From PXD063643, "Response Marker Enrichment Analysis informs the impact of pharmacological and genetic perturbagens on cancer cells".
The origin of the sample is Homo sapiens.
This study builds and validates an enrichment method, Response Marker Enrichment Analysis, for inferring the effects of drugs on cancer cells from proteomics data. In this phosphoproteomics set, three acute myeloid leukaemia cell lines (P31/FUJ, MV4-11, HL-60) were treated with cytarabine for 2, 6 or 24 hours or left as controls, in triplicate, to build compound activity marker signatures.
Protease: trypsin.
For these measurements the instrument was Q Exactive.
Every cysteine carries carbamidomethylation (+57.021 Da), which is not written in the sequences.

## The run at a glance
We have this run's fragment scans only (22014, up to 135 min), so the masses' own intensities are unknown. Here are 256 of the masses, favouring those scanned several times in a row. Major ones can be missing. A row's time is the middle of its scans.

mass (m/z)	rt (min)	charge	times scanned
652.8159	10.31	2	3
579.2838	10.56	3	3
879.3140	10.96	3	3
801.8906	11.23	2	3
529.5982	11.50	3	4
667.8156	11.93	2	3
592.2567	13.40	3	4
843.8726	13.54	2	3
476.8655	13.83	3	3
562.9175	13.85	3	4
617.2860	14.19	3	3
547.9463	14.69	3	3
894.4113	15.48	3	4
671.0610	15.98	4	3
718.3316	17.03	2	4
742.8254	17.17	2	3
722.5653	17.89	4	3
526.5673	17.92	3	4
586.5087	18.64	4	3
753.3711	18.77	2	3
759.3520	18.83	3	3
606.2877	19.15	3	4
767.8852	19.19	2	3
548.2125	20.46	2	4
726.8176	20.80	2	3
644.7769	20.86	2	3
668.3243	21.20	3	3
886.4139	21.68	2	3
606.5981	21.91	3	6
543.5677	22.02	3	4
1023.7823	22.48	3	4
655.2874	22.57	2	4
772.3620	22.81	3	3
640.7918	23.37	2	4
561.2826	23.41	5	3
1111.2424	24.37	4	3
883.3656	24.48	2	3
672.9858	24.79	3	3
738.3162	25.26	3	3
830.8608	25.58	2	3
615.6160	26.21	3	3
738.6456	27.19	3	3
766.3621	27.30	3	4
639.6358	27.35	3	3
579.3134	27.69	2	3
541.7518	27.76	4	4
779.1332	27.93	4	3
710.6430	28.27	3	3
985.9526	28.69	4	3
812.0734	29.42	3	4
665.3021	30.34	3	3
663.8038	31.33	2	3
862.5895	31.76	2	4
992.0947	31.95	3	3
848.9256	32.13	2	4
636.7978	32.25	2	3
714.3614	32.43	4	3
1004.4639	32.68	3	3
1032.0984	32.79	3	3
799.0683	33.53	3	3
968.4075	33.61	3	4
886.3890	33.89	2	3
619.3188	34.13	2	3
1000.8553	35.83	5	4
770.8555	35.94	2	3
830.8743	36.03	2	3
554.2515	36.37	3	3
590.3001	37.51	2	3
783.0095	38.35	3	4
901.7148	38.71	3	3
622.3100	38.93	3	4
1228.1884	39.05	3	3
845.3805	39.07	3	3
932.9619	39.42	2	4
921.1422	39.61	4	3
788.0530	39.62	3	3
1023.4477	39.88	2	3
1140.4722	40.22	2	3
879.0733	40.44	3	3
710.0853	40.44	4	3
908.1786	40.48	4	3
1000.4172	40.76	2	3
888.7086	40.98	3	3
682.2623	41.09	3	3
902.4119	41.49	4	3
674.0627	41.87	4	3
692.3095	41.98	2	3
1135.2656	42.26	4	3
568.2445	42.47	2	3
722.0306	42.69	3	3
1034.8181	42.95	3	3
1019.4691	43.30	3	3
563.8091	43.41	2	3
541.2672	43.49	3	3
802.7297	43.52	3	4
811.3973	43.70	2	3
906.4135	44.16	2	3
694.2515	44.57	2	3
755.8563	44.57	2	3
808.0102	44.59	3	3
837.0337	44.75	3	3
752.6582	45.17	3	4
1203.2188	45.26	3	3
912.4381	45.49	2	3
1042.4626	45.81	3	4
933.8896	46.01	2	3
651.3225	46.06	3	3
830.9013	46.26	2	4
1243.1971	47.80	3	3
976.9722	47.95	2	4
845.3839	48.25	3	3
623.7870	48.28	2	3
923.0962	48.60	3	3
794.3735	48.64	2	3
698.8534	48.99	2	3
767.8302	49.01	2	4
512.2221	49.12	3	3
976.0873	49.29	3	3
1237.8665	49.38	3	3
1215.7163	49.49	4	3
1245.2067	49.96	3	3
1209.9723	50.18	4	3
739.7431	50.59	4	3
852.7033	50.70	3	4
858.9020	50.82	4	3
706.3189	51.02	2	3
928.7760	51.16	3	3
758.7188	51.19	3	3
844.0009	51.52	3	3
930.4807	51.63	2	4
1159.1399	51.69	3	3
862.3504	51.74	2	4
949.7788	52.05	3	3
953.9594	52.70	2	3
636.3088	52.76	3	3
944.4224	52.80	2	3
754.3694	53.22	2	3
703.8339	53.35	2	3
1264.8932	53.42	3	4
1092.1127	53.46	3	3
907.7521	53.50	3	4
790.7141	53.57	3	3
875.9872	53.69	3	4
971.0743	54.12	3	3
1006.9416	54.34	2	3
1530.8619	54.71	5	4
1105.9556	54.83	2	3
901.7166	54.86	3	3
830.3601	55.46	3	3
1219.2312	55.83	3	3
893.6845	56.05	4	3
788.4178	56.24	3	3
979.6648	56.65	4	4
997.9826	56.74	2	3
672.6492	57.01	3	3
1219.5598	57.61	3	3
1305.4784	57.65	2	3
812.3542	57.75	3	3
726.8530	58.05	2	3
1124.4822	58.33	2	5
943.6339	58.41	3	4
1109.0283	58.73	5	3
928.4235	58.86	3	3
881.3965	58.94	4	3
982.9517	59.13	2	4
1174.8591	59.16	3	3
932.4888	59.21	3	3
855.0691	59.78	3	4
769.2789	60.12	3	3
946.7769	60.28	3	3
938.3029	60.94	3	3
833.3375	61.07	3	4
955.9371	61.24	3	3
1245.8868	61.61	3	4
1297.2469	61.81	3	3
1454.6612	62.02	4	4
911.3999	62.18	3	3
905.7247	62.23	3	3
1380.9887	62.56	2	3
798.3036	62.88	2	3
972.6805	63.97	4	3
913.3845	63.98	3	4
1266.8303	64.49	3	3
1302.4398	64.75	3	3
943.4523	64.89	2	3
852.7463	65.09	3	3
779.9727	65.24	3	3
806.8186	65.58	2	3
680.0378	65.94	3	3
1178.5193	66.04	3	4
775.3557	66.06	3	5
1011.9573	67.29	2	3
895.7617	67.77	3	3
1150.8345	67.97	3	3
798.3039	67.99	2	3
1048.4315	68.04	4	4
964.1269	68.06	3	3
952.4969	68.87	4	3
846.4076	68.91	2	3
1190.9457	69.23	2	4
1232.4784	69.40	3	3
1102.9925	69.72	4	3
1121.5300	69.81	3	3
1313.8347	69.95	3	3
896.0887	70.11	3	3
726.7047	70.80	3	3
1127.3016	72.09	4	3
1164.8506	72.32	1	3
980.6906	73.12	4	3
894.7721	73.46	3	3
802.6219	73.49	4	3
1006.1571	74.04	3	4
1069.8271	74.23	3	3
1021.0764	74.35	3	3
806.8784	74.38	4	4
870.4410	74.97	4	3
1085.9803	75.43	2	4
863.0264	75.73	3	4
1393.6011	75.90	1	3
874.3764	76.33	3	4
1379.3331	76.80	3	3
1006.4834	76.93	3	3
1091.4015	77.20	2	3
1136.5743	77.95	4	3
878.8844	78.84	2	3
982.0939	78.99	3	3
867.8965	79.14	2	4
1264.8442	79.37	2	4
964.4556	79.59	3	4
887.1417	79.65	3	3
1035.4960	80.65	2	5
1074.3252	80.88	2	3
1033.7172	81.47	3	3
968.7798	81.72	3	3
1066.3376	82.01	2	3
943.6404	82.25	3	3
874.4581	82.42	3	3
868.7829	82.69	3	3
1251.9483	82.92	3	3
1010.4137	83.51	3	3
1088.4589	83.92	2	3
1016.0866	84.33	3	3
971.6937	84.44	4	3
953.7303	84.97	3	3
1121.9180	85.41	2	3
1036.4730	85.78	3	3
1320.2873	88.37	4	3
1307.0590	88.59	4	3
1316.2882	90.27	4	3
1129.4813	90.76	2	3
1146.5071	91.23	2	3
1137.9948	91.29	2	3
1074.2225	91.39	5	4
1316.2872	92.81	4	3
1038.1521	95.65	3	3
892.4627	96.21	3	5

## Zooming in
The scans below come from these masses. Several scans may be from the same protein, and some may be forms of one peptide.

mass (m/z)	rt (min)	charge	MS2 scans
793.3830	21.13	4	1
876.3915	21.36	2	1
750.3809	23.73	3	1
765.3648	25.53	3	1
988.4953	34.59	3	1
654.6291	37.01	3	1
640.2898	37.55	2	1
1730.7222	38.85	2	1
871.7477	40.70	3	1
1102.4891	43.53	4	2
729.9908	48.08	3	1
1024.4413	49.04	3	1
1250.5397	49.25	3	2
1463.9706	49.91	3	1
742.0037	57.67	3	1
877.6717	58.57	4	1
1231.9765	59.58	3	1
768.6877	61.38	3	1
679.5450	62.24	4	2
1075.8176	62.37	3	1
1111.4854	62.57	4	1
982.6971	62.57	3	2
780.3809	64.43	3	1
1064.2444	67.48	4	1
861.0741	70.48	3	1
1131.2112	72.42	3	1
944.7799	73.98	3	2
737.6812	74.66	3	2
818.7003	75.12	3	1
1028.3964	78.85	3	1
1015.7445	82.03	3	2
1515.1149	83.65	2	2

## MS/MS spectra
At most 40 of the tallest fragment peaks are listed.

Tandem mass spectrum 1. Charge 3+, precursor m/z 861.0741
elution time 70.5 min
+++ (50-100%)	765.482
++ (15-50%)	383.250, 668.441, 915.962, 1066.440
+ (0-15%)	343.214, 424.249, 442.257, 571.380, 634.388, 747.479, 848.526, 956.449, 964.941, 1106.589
Sequence: ASLVALPEQTAS(+79.97)EEET(+79.97)PPPLLTK, weak; else ASLVALPEQT(+79.97)ASEEET(+79.97)PPPLLTK, very weak; else AS(+79.97)LVALPEQTASEEET(+79.97)PPPLLTK, very weak; else ASLVALPEQT(+79.97)AS(+79.97)EEETPPPLLTK, very weak
Too few site-determining ions to place the modification firmly.
Ion assignments, taking the likeliest candidate: y5 571.380, y6 668.441, y7 765.482, y7(2+) 383.250, y7-H2O 747.479, y8-H3PO4 848.526, y10-H3PO4 1106.589, y17-H3PO4(2+) 964.941, b5-H2O 424.249, b7-H2O 634.388

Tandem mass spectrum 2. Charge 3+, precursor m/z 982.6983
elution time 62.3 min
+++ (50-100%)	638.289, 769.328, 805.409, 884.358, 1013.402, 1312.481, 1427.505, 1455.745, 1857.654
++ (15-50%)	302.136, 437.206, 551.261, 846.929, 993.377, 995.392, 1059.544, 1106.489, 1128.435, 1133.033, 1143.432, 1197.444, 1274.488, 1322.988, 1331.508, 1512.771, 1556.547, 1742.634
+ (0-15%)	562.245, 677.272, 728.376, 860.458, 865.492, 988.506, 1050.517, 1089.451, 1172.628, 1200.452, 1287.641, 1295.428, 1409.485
Sequence: unidentified

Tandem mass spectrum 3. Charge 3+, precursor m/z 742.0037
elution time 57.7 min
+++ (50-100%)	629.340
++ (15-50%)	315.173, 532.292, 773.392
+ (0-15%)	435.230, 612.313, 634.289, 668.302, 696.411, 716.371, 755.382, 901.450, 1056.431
Sequence: LLPSVWSES(+79.97)EDGAGSPPPYR, weak; else LLPSVWS(+79.97)ESEDGAGSPPPYR, very weak; else LLPS(+79.97)VWSESEDGAGSPPPYR, very weak
Too few site-determining ions to place the modification firmly.
Ion assignments, taking the likeliest candidate: y3 435.230, y4 532.292, y5 629.340, y5(2+) 315.173, y6 716.371, y7 773.392, y9 901.450, b6 696.411, y5-NH3 612.313, y7-H2O 755.382

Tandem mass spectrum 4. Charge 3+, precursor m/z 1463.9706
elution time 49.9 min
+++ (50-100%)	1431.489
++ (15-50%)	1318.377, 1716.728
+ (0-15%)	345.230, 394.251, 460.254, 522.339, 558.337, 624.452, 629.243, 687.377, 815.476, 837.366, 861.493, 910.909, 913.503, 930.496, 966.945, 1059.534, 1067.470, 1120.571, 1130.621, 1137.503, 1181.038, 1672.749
Sequence: (-17.03)-QVEPPAKKPATPAEDDEDDDIDLFGS(+79.97)DNEEEDKEAAQLR, weak
Ion assignments: y5 558.337, y6 687.377, y7 815.476, y8 930.496, y9 1059.534, b8 861.493, b11 1130.621, y15-H3PO4 1672.749, y17-H3PO4(2+) 966.945

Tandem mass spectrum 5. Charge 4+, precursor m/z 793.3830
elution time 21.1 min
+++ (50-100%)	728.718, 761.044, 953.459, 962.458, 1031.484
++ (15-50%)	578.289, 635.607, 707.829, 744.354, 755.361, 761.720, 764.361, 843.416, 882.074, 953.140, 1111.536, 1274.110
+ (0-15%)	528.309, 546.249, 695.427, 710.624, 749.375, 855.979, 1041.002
Sequence: AKAEKPPLSASS(+79.97)PQQRPPEPETGESAGTSR, weak; else AKAEKPPLS(+79.97)ASSPQQRPPEPETGESAGTSR, very weak; else AKAEKPPLSAS(+79.97)SPQQRPPEPETGESAGTSR, very weak
Too few site-determining ions to place the modification firmly.
Ion assignments, taking the likeliest candidate: y6 578.289, y8 764.361, y11(2+) 546.249, y14(2+) 707.829, y18(2+) 962.458, b5 528.309, y18-H2O(2+) 953.459

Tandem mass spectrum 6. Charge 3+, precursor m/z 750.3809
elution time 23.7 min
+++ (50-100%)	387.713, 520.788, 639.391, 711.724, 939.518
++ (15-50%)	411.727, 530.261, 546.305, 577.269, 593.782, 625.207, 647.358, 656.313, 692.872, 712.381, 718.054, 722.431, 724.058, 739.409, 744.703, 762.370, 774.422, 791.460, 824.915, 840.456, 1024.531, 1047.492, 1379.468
Sequence: ESRPGLVTVTSSQST(+79.97)PAKAPR, moderate; else ESRPGLVTVTSSQS(+79.97)TPAKAPR, very weak
Too few site-determining ions to place the modification firmly.
Ion assignments, taking the likeliest candidate: y6 639.391, b7 739.409, b8 840.456, b9 939.518, b10(2+) 520.788, y7-H3PO4 722.431, b8-H2O(2+) 411.727, precursor-NH3(3+) 744.703

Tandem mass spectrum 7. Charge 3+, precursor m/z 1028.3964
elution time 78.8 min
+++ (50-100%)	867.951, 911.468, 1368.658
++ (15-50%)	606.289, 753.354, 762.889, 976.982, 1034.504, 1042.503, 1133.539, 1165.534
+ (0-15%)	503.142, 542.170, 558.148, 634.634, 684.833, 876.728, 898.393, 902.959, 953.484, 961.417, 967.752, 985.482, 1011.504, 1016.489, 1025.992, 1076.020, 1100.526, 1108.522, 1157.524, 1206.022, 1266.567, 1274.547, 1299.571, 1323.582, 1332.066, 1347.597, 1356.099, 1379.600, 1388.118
Sequence: MEDS(+79.97)MDM(+15.99)DMS(+79.97)PLRPQNYLFGCELK, very weak; else M(+15.99)EDS(+79.97)MDMDMS(+79.97)PLRPQNYLFGCELK, very weak; else MEDS(+79.97)MDMDM(+15.99)S(+79.97)PLRPQNYLFGCELK, very weak; else MEDS(+79.97)M(+15.99)DMDMS(+79.97)PLRPQNYLFGCELK, very weak
Too few site-determining ions to place the modification firmly.
Ion assignments, taking the likeliest candidate: y5 606.289, y6 753.354, y11 1368.658, y11(2+) 684.833, y12(2+) 762.889, y14(2+) 867.951

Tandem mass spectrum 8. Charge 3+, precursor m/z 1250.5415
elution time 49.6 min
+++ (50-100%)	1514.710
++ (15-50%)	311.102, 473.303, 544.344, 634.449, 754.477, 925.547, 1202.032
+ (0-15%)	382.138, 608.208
Sequence: YM(+15.99)AENPTAGVVQEEEEDNLEYDS(+79.97)DGNPIAPTKK, very weak; else YM(+15.99)AENPT(+79.97)AGVVQEEEEDNLEYDSDGNPIAPTKK, very weak; else YM(+15.99)AENPTAGVVQEEEEDNLEY(+79.97)DSDGNPIAPTKK, very weak
Too few site-determining ions to place the modification firmly.
Ion assignments, taking the likeliest candidate: y4 473.303, y5 544.344, y7 754.477, y9 925.547, b2 311.102, b3 382.138, b5-NH3 608.208

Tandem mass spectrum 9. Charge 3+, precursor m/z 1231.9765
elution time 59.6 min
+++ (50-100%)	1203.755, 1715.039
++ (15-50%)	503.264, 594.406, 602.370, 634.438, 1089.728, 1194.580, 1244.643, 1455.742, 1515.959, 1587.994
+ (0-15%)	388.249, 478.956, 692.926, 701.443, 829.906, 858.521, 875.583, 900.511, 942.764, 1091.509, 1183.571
Sequence: RKPVLPALTINPTIAEGPS(+79.97)PTSEGASEANLVDLQK, moderate; else RKPVLPALTINPT(+79.97)IAEGPSPTSEGASEANLVDLQK, very weak; else RKPVLPALTINPTIAEGPSPT(+79.97)SEGASEANLVDLQK, very weak
Too few site-determining ions to place the modification firmly.
Ion assignments, taking the likeliest candidate: y3 388.249, y8 900.511, y12 1244.643, y16(2+) 829.906, b5 594.406, b8 875.583, b10 1089.728, b11 1203.755, b11(2+) 602.370, b13(2+) 701.443, b16 1715.039, b13-NH3(2+) 692.926

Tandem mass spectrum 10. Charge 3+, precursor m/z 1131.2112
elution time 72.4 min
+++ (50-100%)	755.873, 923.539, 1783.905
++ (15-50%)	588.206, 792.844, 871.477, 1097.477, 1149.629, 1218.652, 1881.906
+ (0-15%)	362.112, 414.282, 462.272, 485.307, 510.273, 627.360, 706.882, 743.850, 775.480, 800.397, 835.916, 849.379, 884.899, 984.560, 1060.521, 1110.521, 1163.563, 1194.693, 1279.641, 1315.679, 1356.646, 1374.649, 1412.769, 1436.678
Sequence: IPPMLS(+79.97)PVHVQDSTDLAPPS(+79.97)PEPPMLAPVAK, weak
Ion assignments: y5 485.307, y9 923.539, y9(2+) 462.272, y11 1149.629, y14(2+) 755.873, b11 1279.641, b15(2+) 849.379, b17 1881.906, y12-H3PO4 1218.652, y14-H3PO4 1412.769, y14-H3PO4(2+) 706.882, b15-H3PO4(2+) 800.397, b17-H3PO4 1783.905, internal PPS(+79.97) 362.112, internal PPMLA 510.273, internal PPS(+79.97)PE 588.206

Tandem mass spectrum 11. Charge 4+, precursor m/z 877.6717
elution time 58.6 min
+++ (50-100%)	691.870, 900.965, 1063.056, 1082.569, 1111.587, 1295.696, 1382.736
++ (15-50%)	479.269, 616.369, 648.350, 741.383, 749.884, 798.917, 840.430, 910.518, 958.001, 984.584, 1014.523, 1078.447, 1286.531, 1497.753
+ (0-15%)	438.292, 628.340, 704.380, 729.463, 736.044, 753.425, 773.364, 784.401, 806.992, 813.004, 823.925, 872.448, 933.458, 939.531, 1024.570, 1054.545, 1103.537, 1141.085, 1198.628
Sequence: KEELGASS(+79.97)PSYGPPNLGFVDSPSSGTHLGGLELK, weak; else KEELGAS(+79.97)SPSYGPPNLGFVDSPSSGTHLGGLELK, very weak; else KEELGASSPSY(+79.97)GPPNLGFVDSPSSGTHLGGLELK, very weak; else KEELGASSPS(+79.97)YGPPNLGFVDSPSSGTHLGGLELK, very weak
Too few site-determining ions to place the modification firmly.
Ion assignments, taking the likeliest candidate: y6 616.369, y7 729.463, y10 1024.570, y12 1198.628, y13 1295.696, y13(2+) 648.350, y14 1382.736, y14(2+) 691.870, y15 1497.753, y16(2+) 798.917, y17(2+) 872.448, y18(2+) 900.965, y20(2+) 1014.523, y21(2+) 1063.056, y22(2+) 1111.587, y22(3+) 741.383, b6 628.340, b12 1286.531, y21-NH3(2+) 1054.545

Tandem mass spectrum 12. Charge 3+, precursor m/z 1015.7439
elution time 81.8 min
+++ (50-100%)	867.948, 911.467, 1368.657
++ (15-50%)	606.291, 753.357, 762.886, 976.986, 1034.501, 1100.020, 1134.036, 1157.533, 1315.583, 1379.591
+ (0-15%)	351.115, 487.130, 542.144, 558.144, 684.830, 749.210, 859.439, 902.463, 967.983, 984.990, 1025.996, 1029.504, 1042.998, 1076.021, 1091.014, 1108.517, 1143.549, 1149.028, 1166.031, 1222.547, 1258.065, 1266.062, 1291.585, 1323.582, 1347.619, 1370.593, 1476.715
Sequence: (+42.01)-M(+15.99)EDS(+79.97)MDMDMSPLRPQNYLFGCELK, weak; else (+42.01)-MEDS(+79.97)M(+15.99)DMDMSPLRPQNYLFGCELK, weak
Too few site-determining ions to place the modification firmly.
Ion assignments, taking the likeliest candidate: y5 606.291, y6 753.357, y8 1029.504, y9 1143.549, y11 1368.657, y11(2+) 684.830, y12(2+) 762.886, y14(2+) 867.948, y15(2+) 911.467, y16(2+) 976.986, y17(2+) 1034.501, y18(2+) 1100.020, y19(2+) 1157.533, y14-NH3(2+) 859.439, y15-H2O(2+) 902.463, y16-H2O(2+) 967.983, y17-NH3(2+) 1025.996, y18-H2O(2+) 1091.014, y19-NH3(2+) 1149.028, y23-H3PO4(2+) 1379.591, b6-H3PO4 749.210

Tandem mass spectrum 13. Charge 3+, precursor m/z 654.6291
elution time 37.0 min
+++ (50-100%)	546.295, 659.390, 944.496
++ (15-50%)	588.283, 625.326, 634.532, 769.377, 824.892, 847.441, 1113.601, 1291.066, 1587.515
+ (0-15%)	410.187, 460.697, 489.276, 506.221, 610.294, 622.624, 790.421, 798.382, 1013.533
Sequence: TPQCQHVS(+79.97)PGMLGSINR, very strong
Ion assignments: y4 489.276, y5 546.295, y7 790.421, y8 847.441, y9 944.496, y12-H3PO4(2+) 625.326

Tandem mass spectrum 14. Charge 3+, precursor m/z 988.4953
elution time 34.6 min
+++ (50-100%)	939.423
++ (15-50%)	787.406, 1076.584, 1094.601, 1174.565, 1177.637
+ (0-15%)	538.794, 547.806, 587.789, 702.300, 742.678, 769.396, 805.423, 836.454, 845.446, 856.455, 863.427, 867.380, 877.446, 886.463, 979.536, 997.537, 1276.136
Sequence: VSKPSQLQAHTPASQQT(+79.97)PPLPPYASPR, weak; else VSKPSQLQAHTPAS(+79.97)QQTPPLPPYASPR, very weak; else VSKPSQLQAHT(+79.97)PASQQTPPLPPYASPR, very weak
Too few site-determining ions to place the modification firmly.
Ion assignments, taking the likeliest candidate: y7 787.406, y9 997.537, y10 1094.601, y10(2+) 547.806, b10 1076.584, b10(2+) 538.794, b11 1177.637, y7-H2O 769.396, y9-H2O 979.536, y24-H3PO4(2+) 1276.136, b17-H3PO4(2+) 886.463

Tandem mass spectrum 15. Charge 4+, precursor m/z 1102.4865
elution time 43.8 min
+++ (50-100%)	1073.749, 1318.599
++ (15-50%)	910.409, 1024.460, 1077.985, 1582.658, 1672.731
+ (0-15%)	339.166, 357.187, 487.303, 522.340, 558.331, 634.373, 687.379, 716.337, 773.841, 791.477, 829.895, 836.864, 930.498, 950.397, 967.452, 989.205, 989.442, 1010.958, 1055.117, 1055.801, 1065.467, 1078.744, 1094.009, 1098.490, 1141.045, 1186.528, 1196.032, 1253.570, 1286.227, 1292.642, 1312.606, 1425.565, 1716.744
Sequence: QVEPPAKKPATPAEDDEDDDIDLFGS(+79.97)DNEEEDKEAAQLR, strong
Ion assignments: y4 487.303, y5 558.331, y6 687.379, y8 930.498, y12(2+) 716.337, y13(2+) 773.841, y34(3+) 1286.227, y35(3+) 1318.599, y15-H3PO4 1672.731, y15-H3PO4(2+) 836.864, y16-H3PO4(2+) 910.409, y16-H2O(2+) 950.397, y18-H3PO4(2+) 1024.460, y21-H3PO4(2+) 1196.032, y22-H3PO4(2+) 1253.570, b3-H2O 339.166, precursor-H3PO4(4+) 1077.985, internal PPAKK 522.340

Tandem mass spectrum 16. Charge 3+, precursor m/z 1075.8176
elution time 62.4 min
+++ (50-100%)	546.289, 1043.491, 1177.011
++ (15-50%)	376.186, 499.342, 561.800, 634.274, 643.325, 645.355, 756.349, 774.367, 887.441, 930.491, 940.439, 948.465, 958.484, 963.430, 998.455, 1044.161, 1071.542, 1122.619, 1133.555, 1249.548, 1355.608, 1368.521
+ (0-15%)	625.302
Sequence: FSLAHSMLAISGHLDS(+79.97)DDDSGSGSLVGIDNK, very weak; else FSLAHSMLAIS(+79.97)GHLDSDDDSGSGSLVGIDNK, very weak; else FSLAHSMLAISGHLDSDDDSGS(+79.97)GSLVGIDNK, very weak; else FSLAHSMLAISGHLDSDDDS(+79.97)GSGSLVGIDNK, very weak
Too few site-determining ions to place the modification firmly.
Ion assignments, taking the likeliest candidate: y3 376.186, y5 546.289, y6 645.355, b6 643.325, b7 774.367, b8 887.441, b9 958.484, b6-H2O 625.302, b7-H2O 756.349, b18-H3PO4(2+) 940.439, a9 930.491

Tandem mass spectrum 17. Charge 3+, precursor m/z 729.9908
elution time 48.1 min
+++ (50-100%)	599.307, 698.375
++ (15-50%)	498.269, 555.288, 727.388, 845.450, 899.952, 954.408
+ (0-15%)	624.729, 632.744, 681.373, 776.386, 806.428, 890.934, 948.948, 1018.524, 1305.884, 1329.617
Sequence: YQPLASTAS(+79.97)DNDFVTPEPR, weak; else YQPLAS(+79.97)TASDNDFVTPEPR, very weak; else YQPLAST(+79.97)ASDNDFVTPEPR, very weak
Too few site-determining ions to place the modification firmly.
Ion assignments, taking the likeliest candidate: y4 498.269, y5 599.307, y6 698.375, y7 845.450, y12-H3PO4 1329.617, b5-H2O 555.288

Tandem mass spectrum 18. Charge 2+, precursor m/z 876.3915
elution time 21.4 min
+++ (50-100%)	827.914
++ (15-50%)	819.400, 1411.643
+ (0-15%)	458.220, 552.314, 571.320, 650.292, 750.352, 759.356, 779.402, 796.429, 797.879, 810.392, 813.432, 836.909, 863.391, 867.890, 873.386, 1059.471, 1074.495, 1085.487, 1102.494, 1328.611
Sequence: RWDQTADQTPGAT(+79.97)PK, weak
Ion assignments: y6 650.292, b3 458.220, b7 873.386, b9 1102.494, y6-H3PO4 552.314, a9 1074.495, precursor-NH3(2+) 867.890

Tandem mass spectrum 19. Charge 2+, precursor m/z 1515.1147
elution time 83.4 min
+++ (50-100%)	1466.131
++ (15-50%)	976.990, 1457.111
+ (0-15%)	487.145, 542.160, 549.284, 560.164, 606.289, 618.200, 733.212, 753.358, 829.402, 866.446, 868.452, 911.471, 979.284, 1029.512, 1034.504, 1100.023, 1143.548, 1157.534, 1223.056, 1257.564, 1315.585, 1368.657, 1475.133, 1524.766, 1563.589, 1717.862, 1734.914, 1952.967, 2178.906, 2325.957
Sequence: (+42.01)-MEDS(+79.97)MDMDMSPLRPQNYLFGCELK, very strong
Ion assignments: y5 606.289, y6 753.358, y7 866.446, y8 1029.512, y9 1143.548, y11 1368.657, y12 1524.766, y14 1734.914, y15(2+) 911.471, y16 1952.967, y16(2+) 976.990, y17(2+) 1034.504, y18(2+) 1100.023, y19(2+) 1157.534, y20(2+) 1223.056, y14-NH3 1717.862, y21-H3PO4(2+) 1257.564, b4-H3PO4 487.145, b6-H3PO4 733.212, b8-H3PO4 979.284, b13-H3PO4 1563.589, b18-H3PO4 2178.906, b19-H3PO4 2325.957, precursor-H3PO4(2+) 1466.131

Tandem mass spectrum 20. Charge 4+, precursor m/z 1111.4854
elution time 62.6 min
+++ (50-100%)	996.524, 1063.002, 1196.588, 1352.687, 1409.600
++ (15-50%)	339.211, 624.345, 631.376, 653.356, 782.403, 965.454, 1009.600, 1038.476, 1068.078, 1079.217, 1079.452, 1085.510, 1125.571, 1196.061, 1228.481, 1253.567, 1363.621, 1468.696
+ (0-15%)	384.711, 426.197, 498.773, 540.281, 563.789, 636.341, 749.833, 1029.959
Sequence: LSNPQIEWQNSTIDS(+79.97)EDGEQFDNM(+15.99)TDGVAEPMHGSLAGVK, very weak; else LSNPQIEWQNS(+79.97)TIDSEDGEQFDNM(+15.99)TDGVAEPMHGSLAGVK, very weak; else LSNPQIEWQNST(+79.97)IDSEDGEQFDNM(+15.99)TDGVAEPMHGSLAGVK, very weak
Too few site-determining ions to place the modification firmly.
Ion assignments, taking the likeliest candidate: y7 631.376, y10 996.524, y10(2+) 498.773, y11 1125.571, y12 1196.588, y14 1352.687, b5 540.281, b6 653.356, b7 782.403, b6-NH3 636.341

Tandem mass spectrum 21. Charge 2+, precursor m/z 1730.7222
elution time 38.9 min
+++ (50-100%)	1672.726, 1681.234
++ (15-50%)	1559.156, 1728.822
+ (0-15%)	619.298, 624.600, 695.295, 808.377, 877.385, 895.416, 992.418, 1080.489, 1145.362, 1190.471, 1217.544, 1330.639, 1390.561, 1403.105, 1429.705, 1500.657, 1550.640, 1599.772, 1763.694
Sequence: CGSGPVHISGQHLVAVEEDAES(+79.97)EDEEEEDVK, very strong
Ion assignments: y5 619.298, y7 877.385, y8 992.418, b7 695.295, b8 808.377, b9 895.416, b11 1080.489, b12 1217.544, b13 1330.639, b14 1429.705, b17 1728.822, b28(2+) 1550.640, y10-H3PO4 1190.471, y12-H3PO4 1390.561, y15-H3PO4 1763.694, y25-H3PO4(2+) 1403.105, b29-H3PO4(2+) 1559.156

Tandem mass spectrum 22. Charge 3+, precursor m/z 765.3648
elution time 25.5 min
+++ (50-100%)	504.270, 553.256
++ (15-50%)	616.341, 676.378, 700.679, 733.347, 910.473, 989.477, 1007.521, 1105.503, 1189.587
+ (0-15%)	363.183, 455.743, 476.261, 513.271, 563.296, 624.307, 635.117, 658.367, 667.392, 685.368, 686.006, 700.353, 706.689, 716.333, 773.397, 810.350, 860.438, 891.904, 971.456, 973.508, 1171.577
Sequence: SLPHQLPEASEPPQS(+79.97)PSEKR, strong
Ion assignments: y5 616.341, y9 1105.503, y9(2+) 553.256, b5 563.296, b6 676.378, b9 973.508, b11 1189.587, y6-H3PO4 685.368, y8-H3PO4 910.473, y8-H3PO4(2+) 455.743, y9-H3PO4 1007.521, y9-H3PO4(2+) 504.270, b6-H2O 658.367, b11-H2O 1171.577, internal LPHQ 476.261

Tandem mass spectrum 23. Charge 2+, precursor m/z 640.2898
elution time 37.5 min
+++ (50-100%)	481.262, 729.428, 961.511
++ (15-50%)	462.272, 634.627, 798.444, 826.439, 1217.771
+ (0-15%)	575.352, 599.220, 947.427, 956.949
Sequence: GYYS(+79.97)PGIVSTR, very strong
Ion assignments: y4 462.272, y5 575.352, y7 729.428, y8-H3PO4 798.444, y9-H3PO4 961.511, y9-H3PO4(2+) 481.262

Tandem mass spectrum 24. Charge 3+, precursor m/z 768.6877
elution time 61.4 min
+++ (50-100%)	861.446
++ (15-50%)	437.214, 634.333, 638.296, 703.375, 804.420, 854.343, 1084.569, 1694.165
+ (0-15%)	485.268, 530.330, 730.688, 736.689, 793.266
Sequence: SSRS(+79.97)QLDLFDDVGTFASGPPK, very weak; else SS(+79.97)RSQLDLFDDVGTFASGPPK, very weak; else S(+79.97)SRSQLDLFDDVGTFASGPPK, very weak
Too few site-determining ions to place the modification firmly.
Ion assignments, taking the likeliest candidate: y5 485.268, y7 703.375, y8 804.420, y9 861.446, b7 854.343

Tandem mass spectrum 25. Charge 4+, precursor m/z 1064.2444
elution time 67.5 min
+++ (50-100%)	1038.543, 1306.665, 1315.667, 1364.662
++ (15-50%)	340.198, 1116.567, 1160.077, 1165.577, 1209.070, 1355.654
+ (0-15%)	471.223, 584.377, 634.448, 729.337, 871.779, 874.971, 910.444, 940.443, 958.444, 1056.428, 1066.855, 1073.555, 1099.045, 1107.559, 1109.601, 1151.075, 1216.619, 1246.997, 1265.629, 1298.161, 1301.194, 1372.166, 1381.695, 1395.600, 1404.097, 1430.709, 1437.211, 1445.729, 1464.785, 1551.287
Sequence: SSS(+79.97)PTSSLTQPIEMPTLSSS(+79.97)PTEERPTVGPGQQDNPLLK, very weak; else SSSPTS(+79.97)SLTQPIEMPTLSSS(+79.97)PTEERPTVGPGQQDNPLLK, very weak; else SS(+79.97)SPTSSLTQPIEMPTLSSS(+79.97)PTEERPTVGPGQQDNPLLK, very weak; else SSSPTSS(+79.97)LTQPIEMPTLSSS(+79.97)PTEERPTVGPGQQDNPLLK, very weak
Too few site-determining ions to place the modification firmly.
Ion assignments, taking the likeliest candidate: y5 584.377, y10 1109.601, y16(2+) 874.971, y19(2+) 1038.543, y21(2+) 1165.577, y22(2+) 1209.070, y23(2+) 1265.629, y25(2+) 1364.662, y29(3+) 1066.855, b10 1056.428, b13 1395.600, y21-H3PO4(2+) 1116.567, y22-H3PO4(2+) 1160.077, y23-H3PO4(2+) 1216.619, y25-H3PO4(2+) 1315.667, y25-H2O(2+) 1355.654, y27-H3PO4(2+) 1445.729, b8-H3PO4 729.337, b10-H3PO4 958.444

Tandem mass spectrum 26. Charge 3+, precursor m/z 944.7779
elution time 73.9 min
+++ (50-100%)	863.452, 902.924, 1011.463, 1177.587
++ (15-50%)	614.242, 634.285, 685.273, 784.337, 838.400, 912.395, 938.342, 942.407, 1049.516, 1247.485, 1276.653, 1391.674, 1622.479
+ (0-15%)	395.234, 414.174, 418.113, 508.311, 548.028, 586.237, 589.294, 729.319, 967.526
Sequence: (+42.01)-AHS(+79.97)PVQSGLPGM(+15.99)QNLKADPEELFTK, strong
Ion assignments: y3 395.234, y4 508.311, y7 863.452, y9 1049.516, y10 1177.587, b3 418.113, b5 614.242, a5 586.237

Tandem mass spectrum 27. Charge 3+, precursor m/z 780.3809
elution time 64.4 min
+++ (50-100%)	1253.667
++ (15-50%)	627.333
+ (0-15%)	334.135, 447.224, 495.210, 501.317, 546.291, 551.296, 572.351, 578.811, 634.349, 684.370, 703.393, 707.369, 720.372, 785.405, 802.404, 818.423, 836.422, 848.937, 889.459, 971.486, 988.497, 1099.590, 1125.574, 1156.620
Sequence: TYS(+79.97)LVGQAWPGPLADMAPTRK, weak; else T(+79.97)YSLVGQAWPGPLADMAPTRK, very weak
Too few site-determining ions to place the modification firmly.
Ion assignments, taking the likeliest candidate: y4 501.317, y5 572.351, y6 703.393, y7 818.423, y8 889.459, y10 1099.590, y11 1156.620, y11(2+) 578.811, y12 1253.667, y12(2+) 627.333, y13(2+) 720.372, b3-H3PO4 334.135, b4-H3PO4 447.224, b5-H3PO4 546.291, b8-H3PO4 802.404, b9-H3PO4 988.497

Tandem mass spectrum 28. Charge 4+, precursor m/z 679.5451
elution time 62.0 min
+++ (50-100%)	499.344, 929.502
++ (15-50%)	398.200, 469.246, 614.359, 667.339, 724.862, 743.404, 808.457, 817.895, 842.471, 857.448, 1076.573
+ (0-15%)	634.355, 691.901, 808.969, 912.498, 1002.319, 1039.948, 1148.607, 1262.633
Sequence: (+42.01)-AAAAAAAGDS(+79.97)DSWDADAFSVEDPVRK, weak; else (+42.01)-AAAAAAAGDSDS(+79.97)WDADAFSVEDPVRK, very weak
Too few site-determining ions to place the modification firmly.
Ion assignments, taking the likeliest candidate: y5 614.359, y6 743.404, y7 842.471, y8 929.502, y9 1076.573, y11 1262.633, y12(2+) 667.339, y13(2+) 724.862, y14(2+) 817.895, b5 398.200, b6 469.246

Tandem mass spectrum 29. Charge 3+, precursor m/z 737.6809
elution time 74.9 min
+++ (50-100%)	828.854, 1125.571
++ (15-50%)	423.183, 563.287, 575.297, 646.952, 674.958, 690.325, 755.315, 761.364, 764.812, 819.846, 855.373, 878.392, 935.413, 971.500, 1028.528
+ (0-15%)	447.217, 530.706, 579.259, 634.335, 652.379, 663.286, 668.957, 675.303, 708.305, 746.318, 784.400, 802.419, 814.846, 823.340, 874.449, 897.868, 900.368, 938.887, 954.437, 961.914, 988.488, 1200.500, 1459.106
Sequence: TYS(+79.97)LVGQAWPGPLADMAPTR, weak; else T(+79.97)YSLVGQAWPGPLADMAPTR, weak
Too few site-determining ions to place the modification firmly.
Ion assignments, taking the likeliest candidate: y5 575.297, y6 690.325, y7 761.364, y8 874.449, y9 971.500, y10 1028.528, y11 1125.571, y11(2+) 563.287, y15(2+) 784.400, b4-H3PO4 447.217, b8-H3PO4 802.419, b9-H3PO4 988.488

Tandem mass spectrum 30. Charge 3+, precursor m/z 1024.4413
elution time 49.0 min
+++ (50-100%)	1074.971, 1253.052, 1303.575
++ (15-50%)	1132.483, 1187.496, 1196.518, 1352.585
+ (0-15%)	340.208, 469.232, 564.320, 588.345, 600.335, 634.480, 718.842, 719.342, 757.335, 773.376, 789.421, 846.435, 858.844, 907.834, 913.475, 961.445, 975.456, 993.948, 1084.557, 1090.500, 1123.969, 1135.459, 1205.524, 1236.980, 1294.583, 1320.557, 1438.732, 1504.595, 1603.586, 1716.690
Sequence: GGGPVTLQDYRLPDS(+79.97)DDDEDEETAIQR, very strong
Ion assignments: y5 588.345, y7 846.435, y8 961.445, y9 1090.500, y10 1205.524, y11 1320.557, y15(2+) 907.834, y18(2+) 1123.969, y22(2+) 1352.585, b6 469.232, y10-H2O 1187.496, y13-H3PO4 1504.595, y15-H3PO4 1716.690, y15-H3PO4(2+) 858.844, y18-H3PO4(2+) 1074.971, y19-H3PO4(2+) 1132.483, y20-H3PO4(2+) 1196.518, y20-NH3(2+) 1236.980, y21-H3PO4(2+) 1253.052, y22-H3PO4(2+) 1303.575, b7-H2O 564.320

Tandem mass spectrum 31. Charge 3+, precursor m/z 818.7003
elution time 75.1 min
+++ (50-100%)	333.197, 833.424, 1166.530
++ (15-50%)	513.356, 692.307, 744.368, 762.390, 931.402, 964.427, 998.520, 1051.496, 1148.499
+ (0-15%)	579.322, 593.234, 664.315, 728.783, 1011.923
Sequence: LCDFGVSGQLIDSMANS(+79.97)FVGTR, strong
Ion assignments: y5 579.322, y8 931.402, b5 593.234, b6 692.307, b9 964.427, y7-H3PO4 762.390, y8-H3PO4 833.424, y10-H3PO4 1051.496, y11-H3PO4 1166.530, a6 664.315

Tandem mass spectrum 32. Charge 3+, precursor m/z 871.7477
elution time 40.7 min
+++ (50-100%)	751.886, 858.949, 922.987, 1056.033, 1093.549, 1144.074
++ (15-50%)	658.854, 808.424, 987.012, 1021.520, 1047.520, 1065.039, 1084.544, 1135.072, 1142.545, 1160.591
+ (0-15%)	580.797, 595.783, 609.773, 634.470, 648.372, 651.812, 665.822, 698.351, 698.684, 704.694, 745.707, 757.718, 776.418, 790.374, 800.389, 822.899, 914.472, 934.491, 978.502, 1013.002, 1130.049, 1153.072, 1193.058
Sequence: EVTGSS(+79.97)QQTLWRPEGTQSTATLR, strong; else EVTGS(+79.97)SQQTLWRPEGTQSTATLR, very weak
Too few site-determining ions to place the modification firmly.
Ion assignments, taking the likeliest candidate: y6 648.372, y7 776.418, y9 934.491, y11 1160.591, y11(2+) 580.797, y12(2+) 658.854, y13(2+) 751.886, y14(2+) 808.424, y15(2+) 858.949, y16(2+) 922.987, y17(2+) 987.012, y20(2+) 1142.545, y21(2+) 1193.058, y16-NH3(2+) 914.472, y17-NH3(2+) 978.502, y18-H3PO4(2+) 1021.520, y19-H3PO4(2+) 1065.039, y20-H3PO4(2+) 1093.549, y21-H3PO4(2+) 1144.074

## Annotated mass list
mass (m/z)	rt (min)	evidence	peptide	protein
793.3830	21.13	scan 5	AKAEKPPLSASS(+79.97)PQQRPPEPETGESAGTSR (only a guess)	TSC22D4, if the peptide is right
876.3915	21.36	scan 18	RWDQTADQTPGAT(+79.97)PK (uncertain)	SF3B1, if the peptide is right
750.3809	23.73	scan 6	ESRPGLVTVTSSQST(+79.97)PAKAPR (uncertain)	DTL, if the peptide is right
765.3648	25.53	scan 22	SLPHQLPEASEPPQS(+79.97)PSEKR	USP36
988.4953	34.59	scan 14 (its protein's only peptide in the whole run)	VSKPSQLQAHTPASQQT(+79.97)PPLPPYASPR (only a guess)	SIN3A, if the peptide is right (rests on one peptide)
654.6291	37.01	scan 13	TPQCQHVS(+79.97)PGMLGSINR	MIS18BP1
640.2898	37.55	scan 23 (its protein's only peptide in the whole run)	GYYS(+79.97)PGIVSTR	GTF3C1 (rests on one peptide)
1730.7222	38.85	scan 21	CGSGPVHISGQHLVAVEEDAES(+79.97)EDEEEEDVK	NPM1
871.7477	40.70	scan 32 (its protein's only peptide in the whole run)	EVTGSS(+79.97)QQTLWRPEGTQSTATLR (site uncertain)	TMC6 (rests on one peptide)
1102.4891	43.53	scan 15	QVEPPAKKPATPAEDDEDDDIDLFGS(+79.97)DNEEEDKEAAQLR	EEF1D
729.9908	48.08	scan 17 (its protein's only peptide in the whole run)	YQPLASTAS(+79.97)DNDFVTPEPR (site uncertain)	NCAPD2 (rests on one peptide)
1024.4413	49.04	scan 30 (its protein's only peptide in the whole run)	GGGPVTLQDYRLPDS(+79.97)DDDEDEETAIQR	ZFYVE19 (rests on one peptide)
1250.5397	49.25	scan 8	YM(+15.99)AENPTAGVVQEEEEDNLEYDS(+79.97)DGNPIAPTKK (only a guess)	DDX42, if the peptide is right
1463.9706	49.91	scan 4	(-17.03)-QVEPPAKKPATPAEDDEDDDIDLFGS(+79.97)DNEEEDKEAAQLR (uncertain)	EEF1D, if the peptide is right
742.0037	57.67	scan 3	LLPSVWSES(+79.97)EDGAGSPPPYR (site uncertain)	MBD1
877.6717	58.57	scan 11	KEELGASS(+79.97)PSYGPPNLGFVDSPSSGTHLGGLELK (site uncertain)	KMT2D
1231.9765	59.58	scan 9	RKPVLPALTINPTIAEGPS(+79.97)PTSEGASEANLVDLQK (site uncertain)	MAP2K2
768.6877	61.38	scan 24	SSRS(+79.97)QLDLFDDVGTFASGPPK (site uncertain)	ARFGAP2
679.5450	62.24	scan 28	(+42.01)-AAAAAAAGDS(+79.97)DSWDADAFSVEDPVRK (site uncertain)	EIF3J
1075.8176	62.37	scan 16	FSLAHSMLAISGHLDS(+79.97)DDDSGSGSLVGIDNK (only a guess)	TSC22D4, if the peptide is right
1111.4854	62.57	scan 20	LSNPQIEWQNSTIDS(+79.97)EDGEQFDNM(+15.99)TDGVAEPMHGSLAGVK (only a guess)	ADNP, if the peptide is right
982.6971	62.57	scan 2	unlabelled	-
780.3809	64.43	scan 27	TYS(+79.97)LVGQAWPGPLADMAPTRK (site uncertain)	LAT2
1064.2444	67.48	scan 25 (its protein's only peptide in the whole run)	SSS(+79.97)PTSSLTQPIEMPTLSSS(+79.97)PTEERPTVGPGQQDNPLLK (only a guess)	KDM3B, if the peptide is right (rests on one peptide)
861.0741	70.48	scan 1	ASLVALPEQTAS(+79.97)EEET(+79.97)PPPLLTK (site uncertain)	ACIN1
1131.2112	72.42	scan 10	IPPMLS(+79.97)PVHVQDSTDLAPPS(+79.97)PEPPMLAPVAK (uncertain)	TAF3, if the peptide is right
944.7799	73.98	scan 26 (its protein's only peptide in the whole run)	(+42.01)-AHS(+79.97)PVQSGLPGM(+15.99)QNLKADPEELFTK	STK24 (rests on one peptide)
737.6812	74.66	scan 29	TYS(+79.97)LVGQAWPGPLADMAPTR (site uncertain)	LAT2
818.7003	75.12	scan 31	LCDFGVSGQLIDSMANS(+79.97)FVGTR	MAP2K2 (or a close relative)
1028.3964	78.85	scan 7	MEDS(+79.97)MDM(+15.99)DMS(+79.97)PLRPQNYLFGCELK (only a guess)	NPM1, if the peptide is right
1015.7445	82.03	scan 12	(+42.01)-M(+15.99)EDS(+79.97)MDMDMSPLRPQNYLFGCELK (site uncertain)	NPM1
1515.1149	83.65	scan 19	(+42.01)-MEDS(+79.97)MDMDMSPLRPQNYLFGCELK	NPM1

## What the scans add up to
- Scans 9 and 31: 2 peptides of Dual specificity mitogen-activated protein kinase kinase 2 (MAP2K2, P36507). These scans cover residues 5-39 and 210-231 of its 400 residues. 1 of the peptides could also come from a close relative.
- Scans 12, 19 and 21: 2 peptides of Nucleophosmin (NPM1, P06748). These scans cover residues 1-24 and 104-134 of its 294 residues. Scan 7 may belong here too.
- Scans 27 and 29: 2 peptides of Linker for activation of T-cells family member 2 (LAT2, Q9GZY6). These scans cover residues 57-77 of its 243 residues.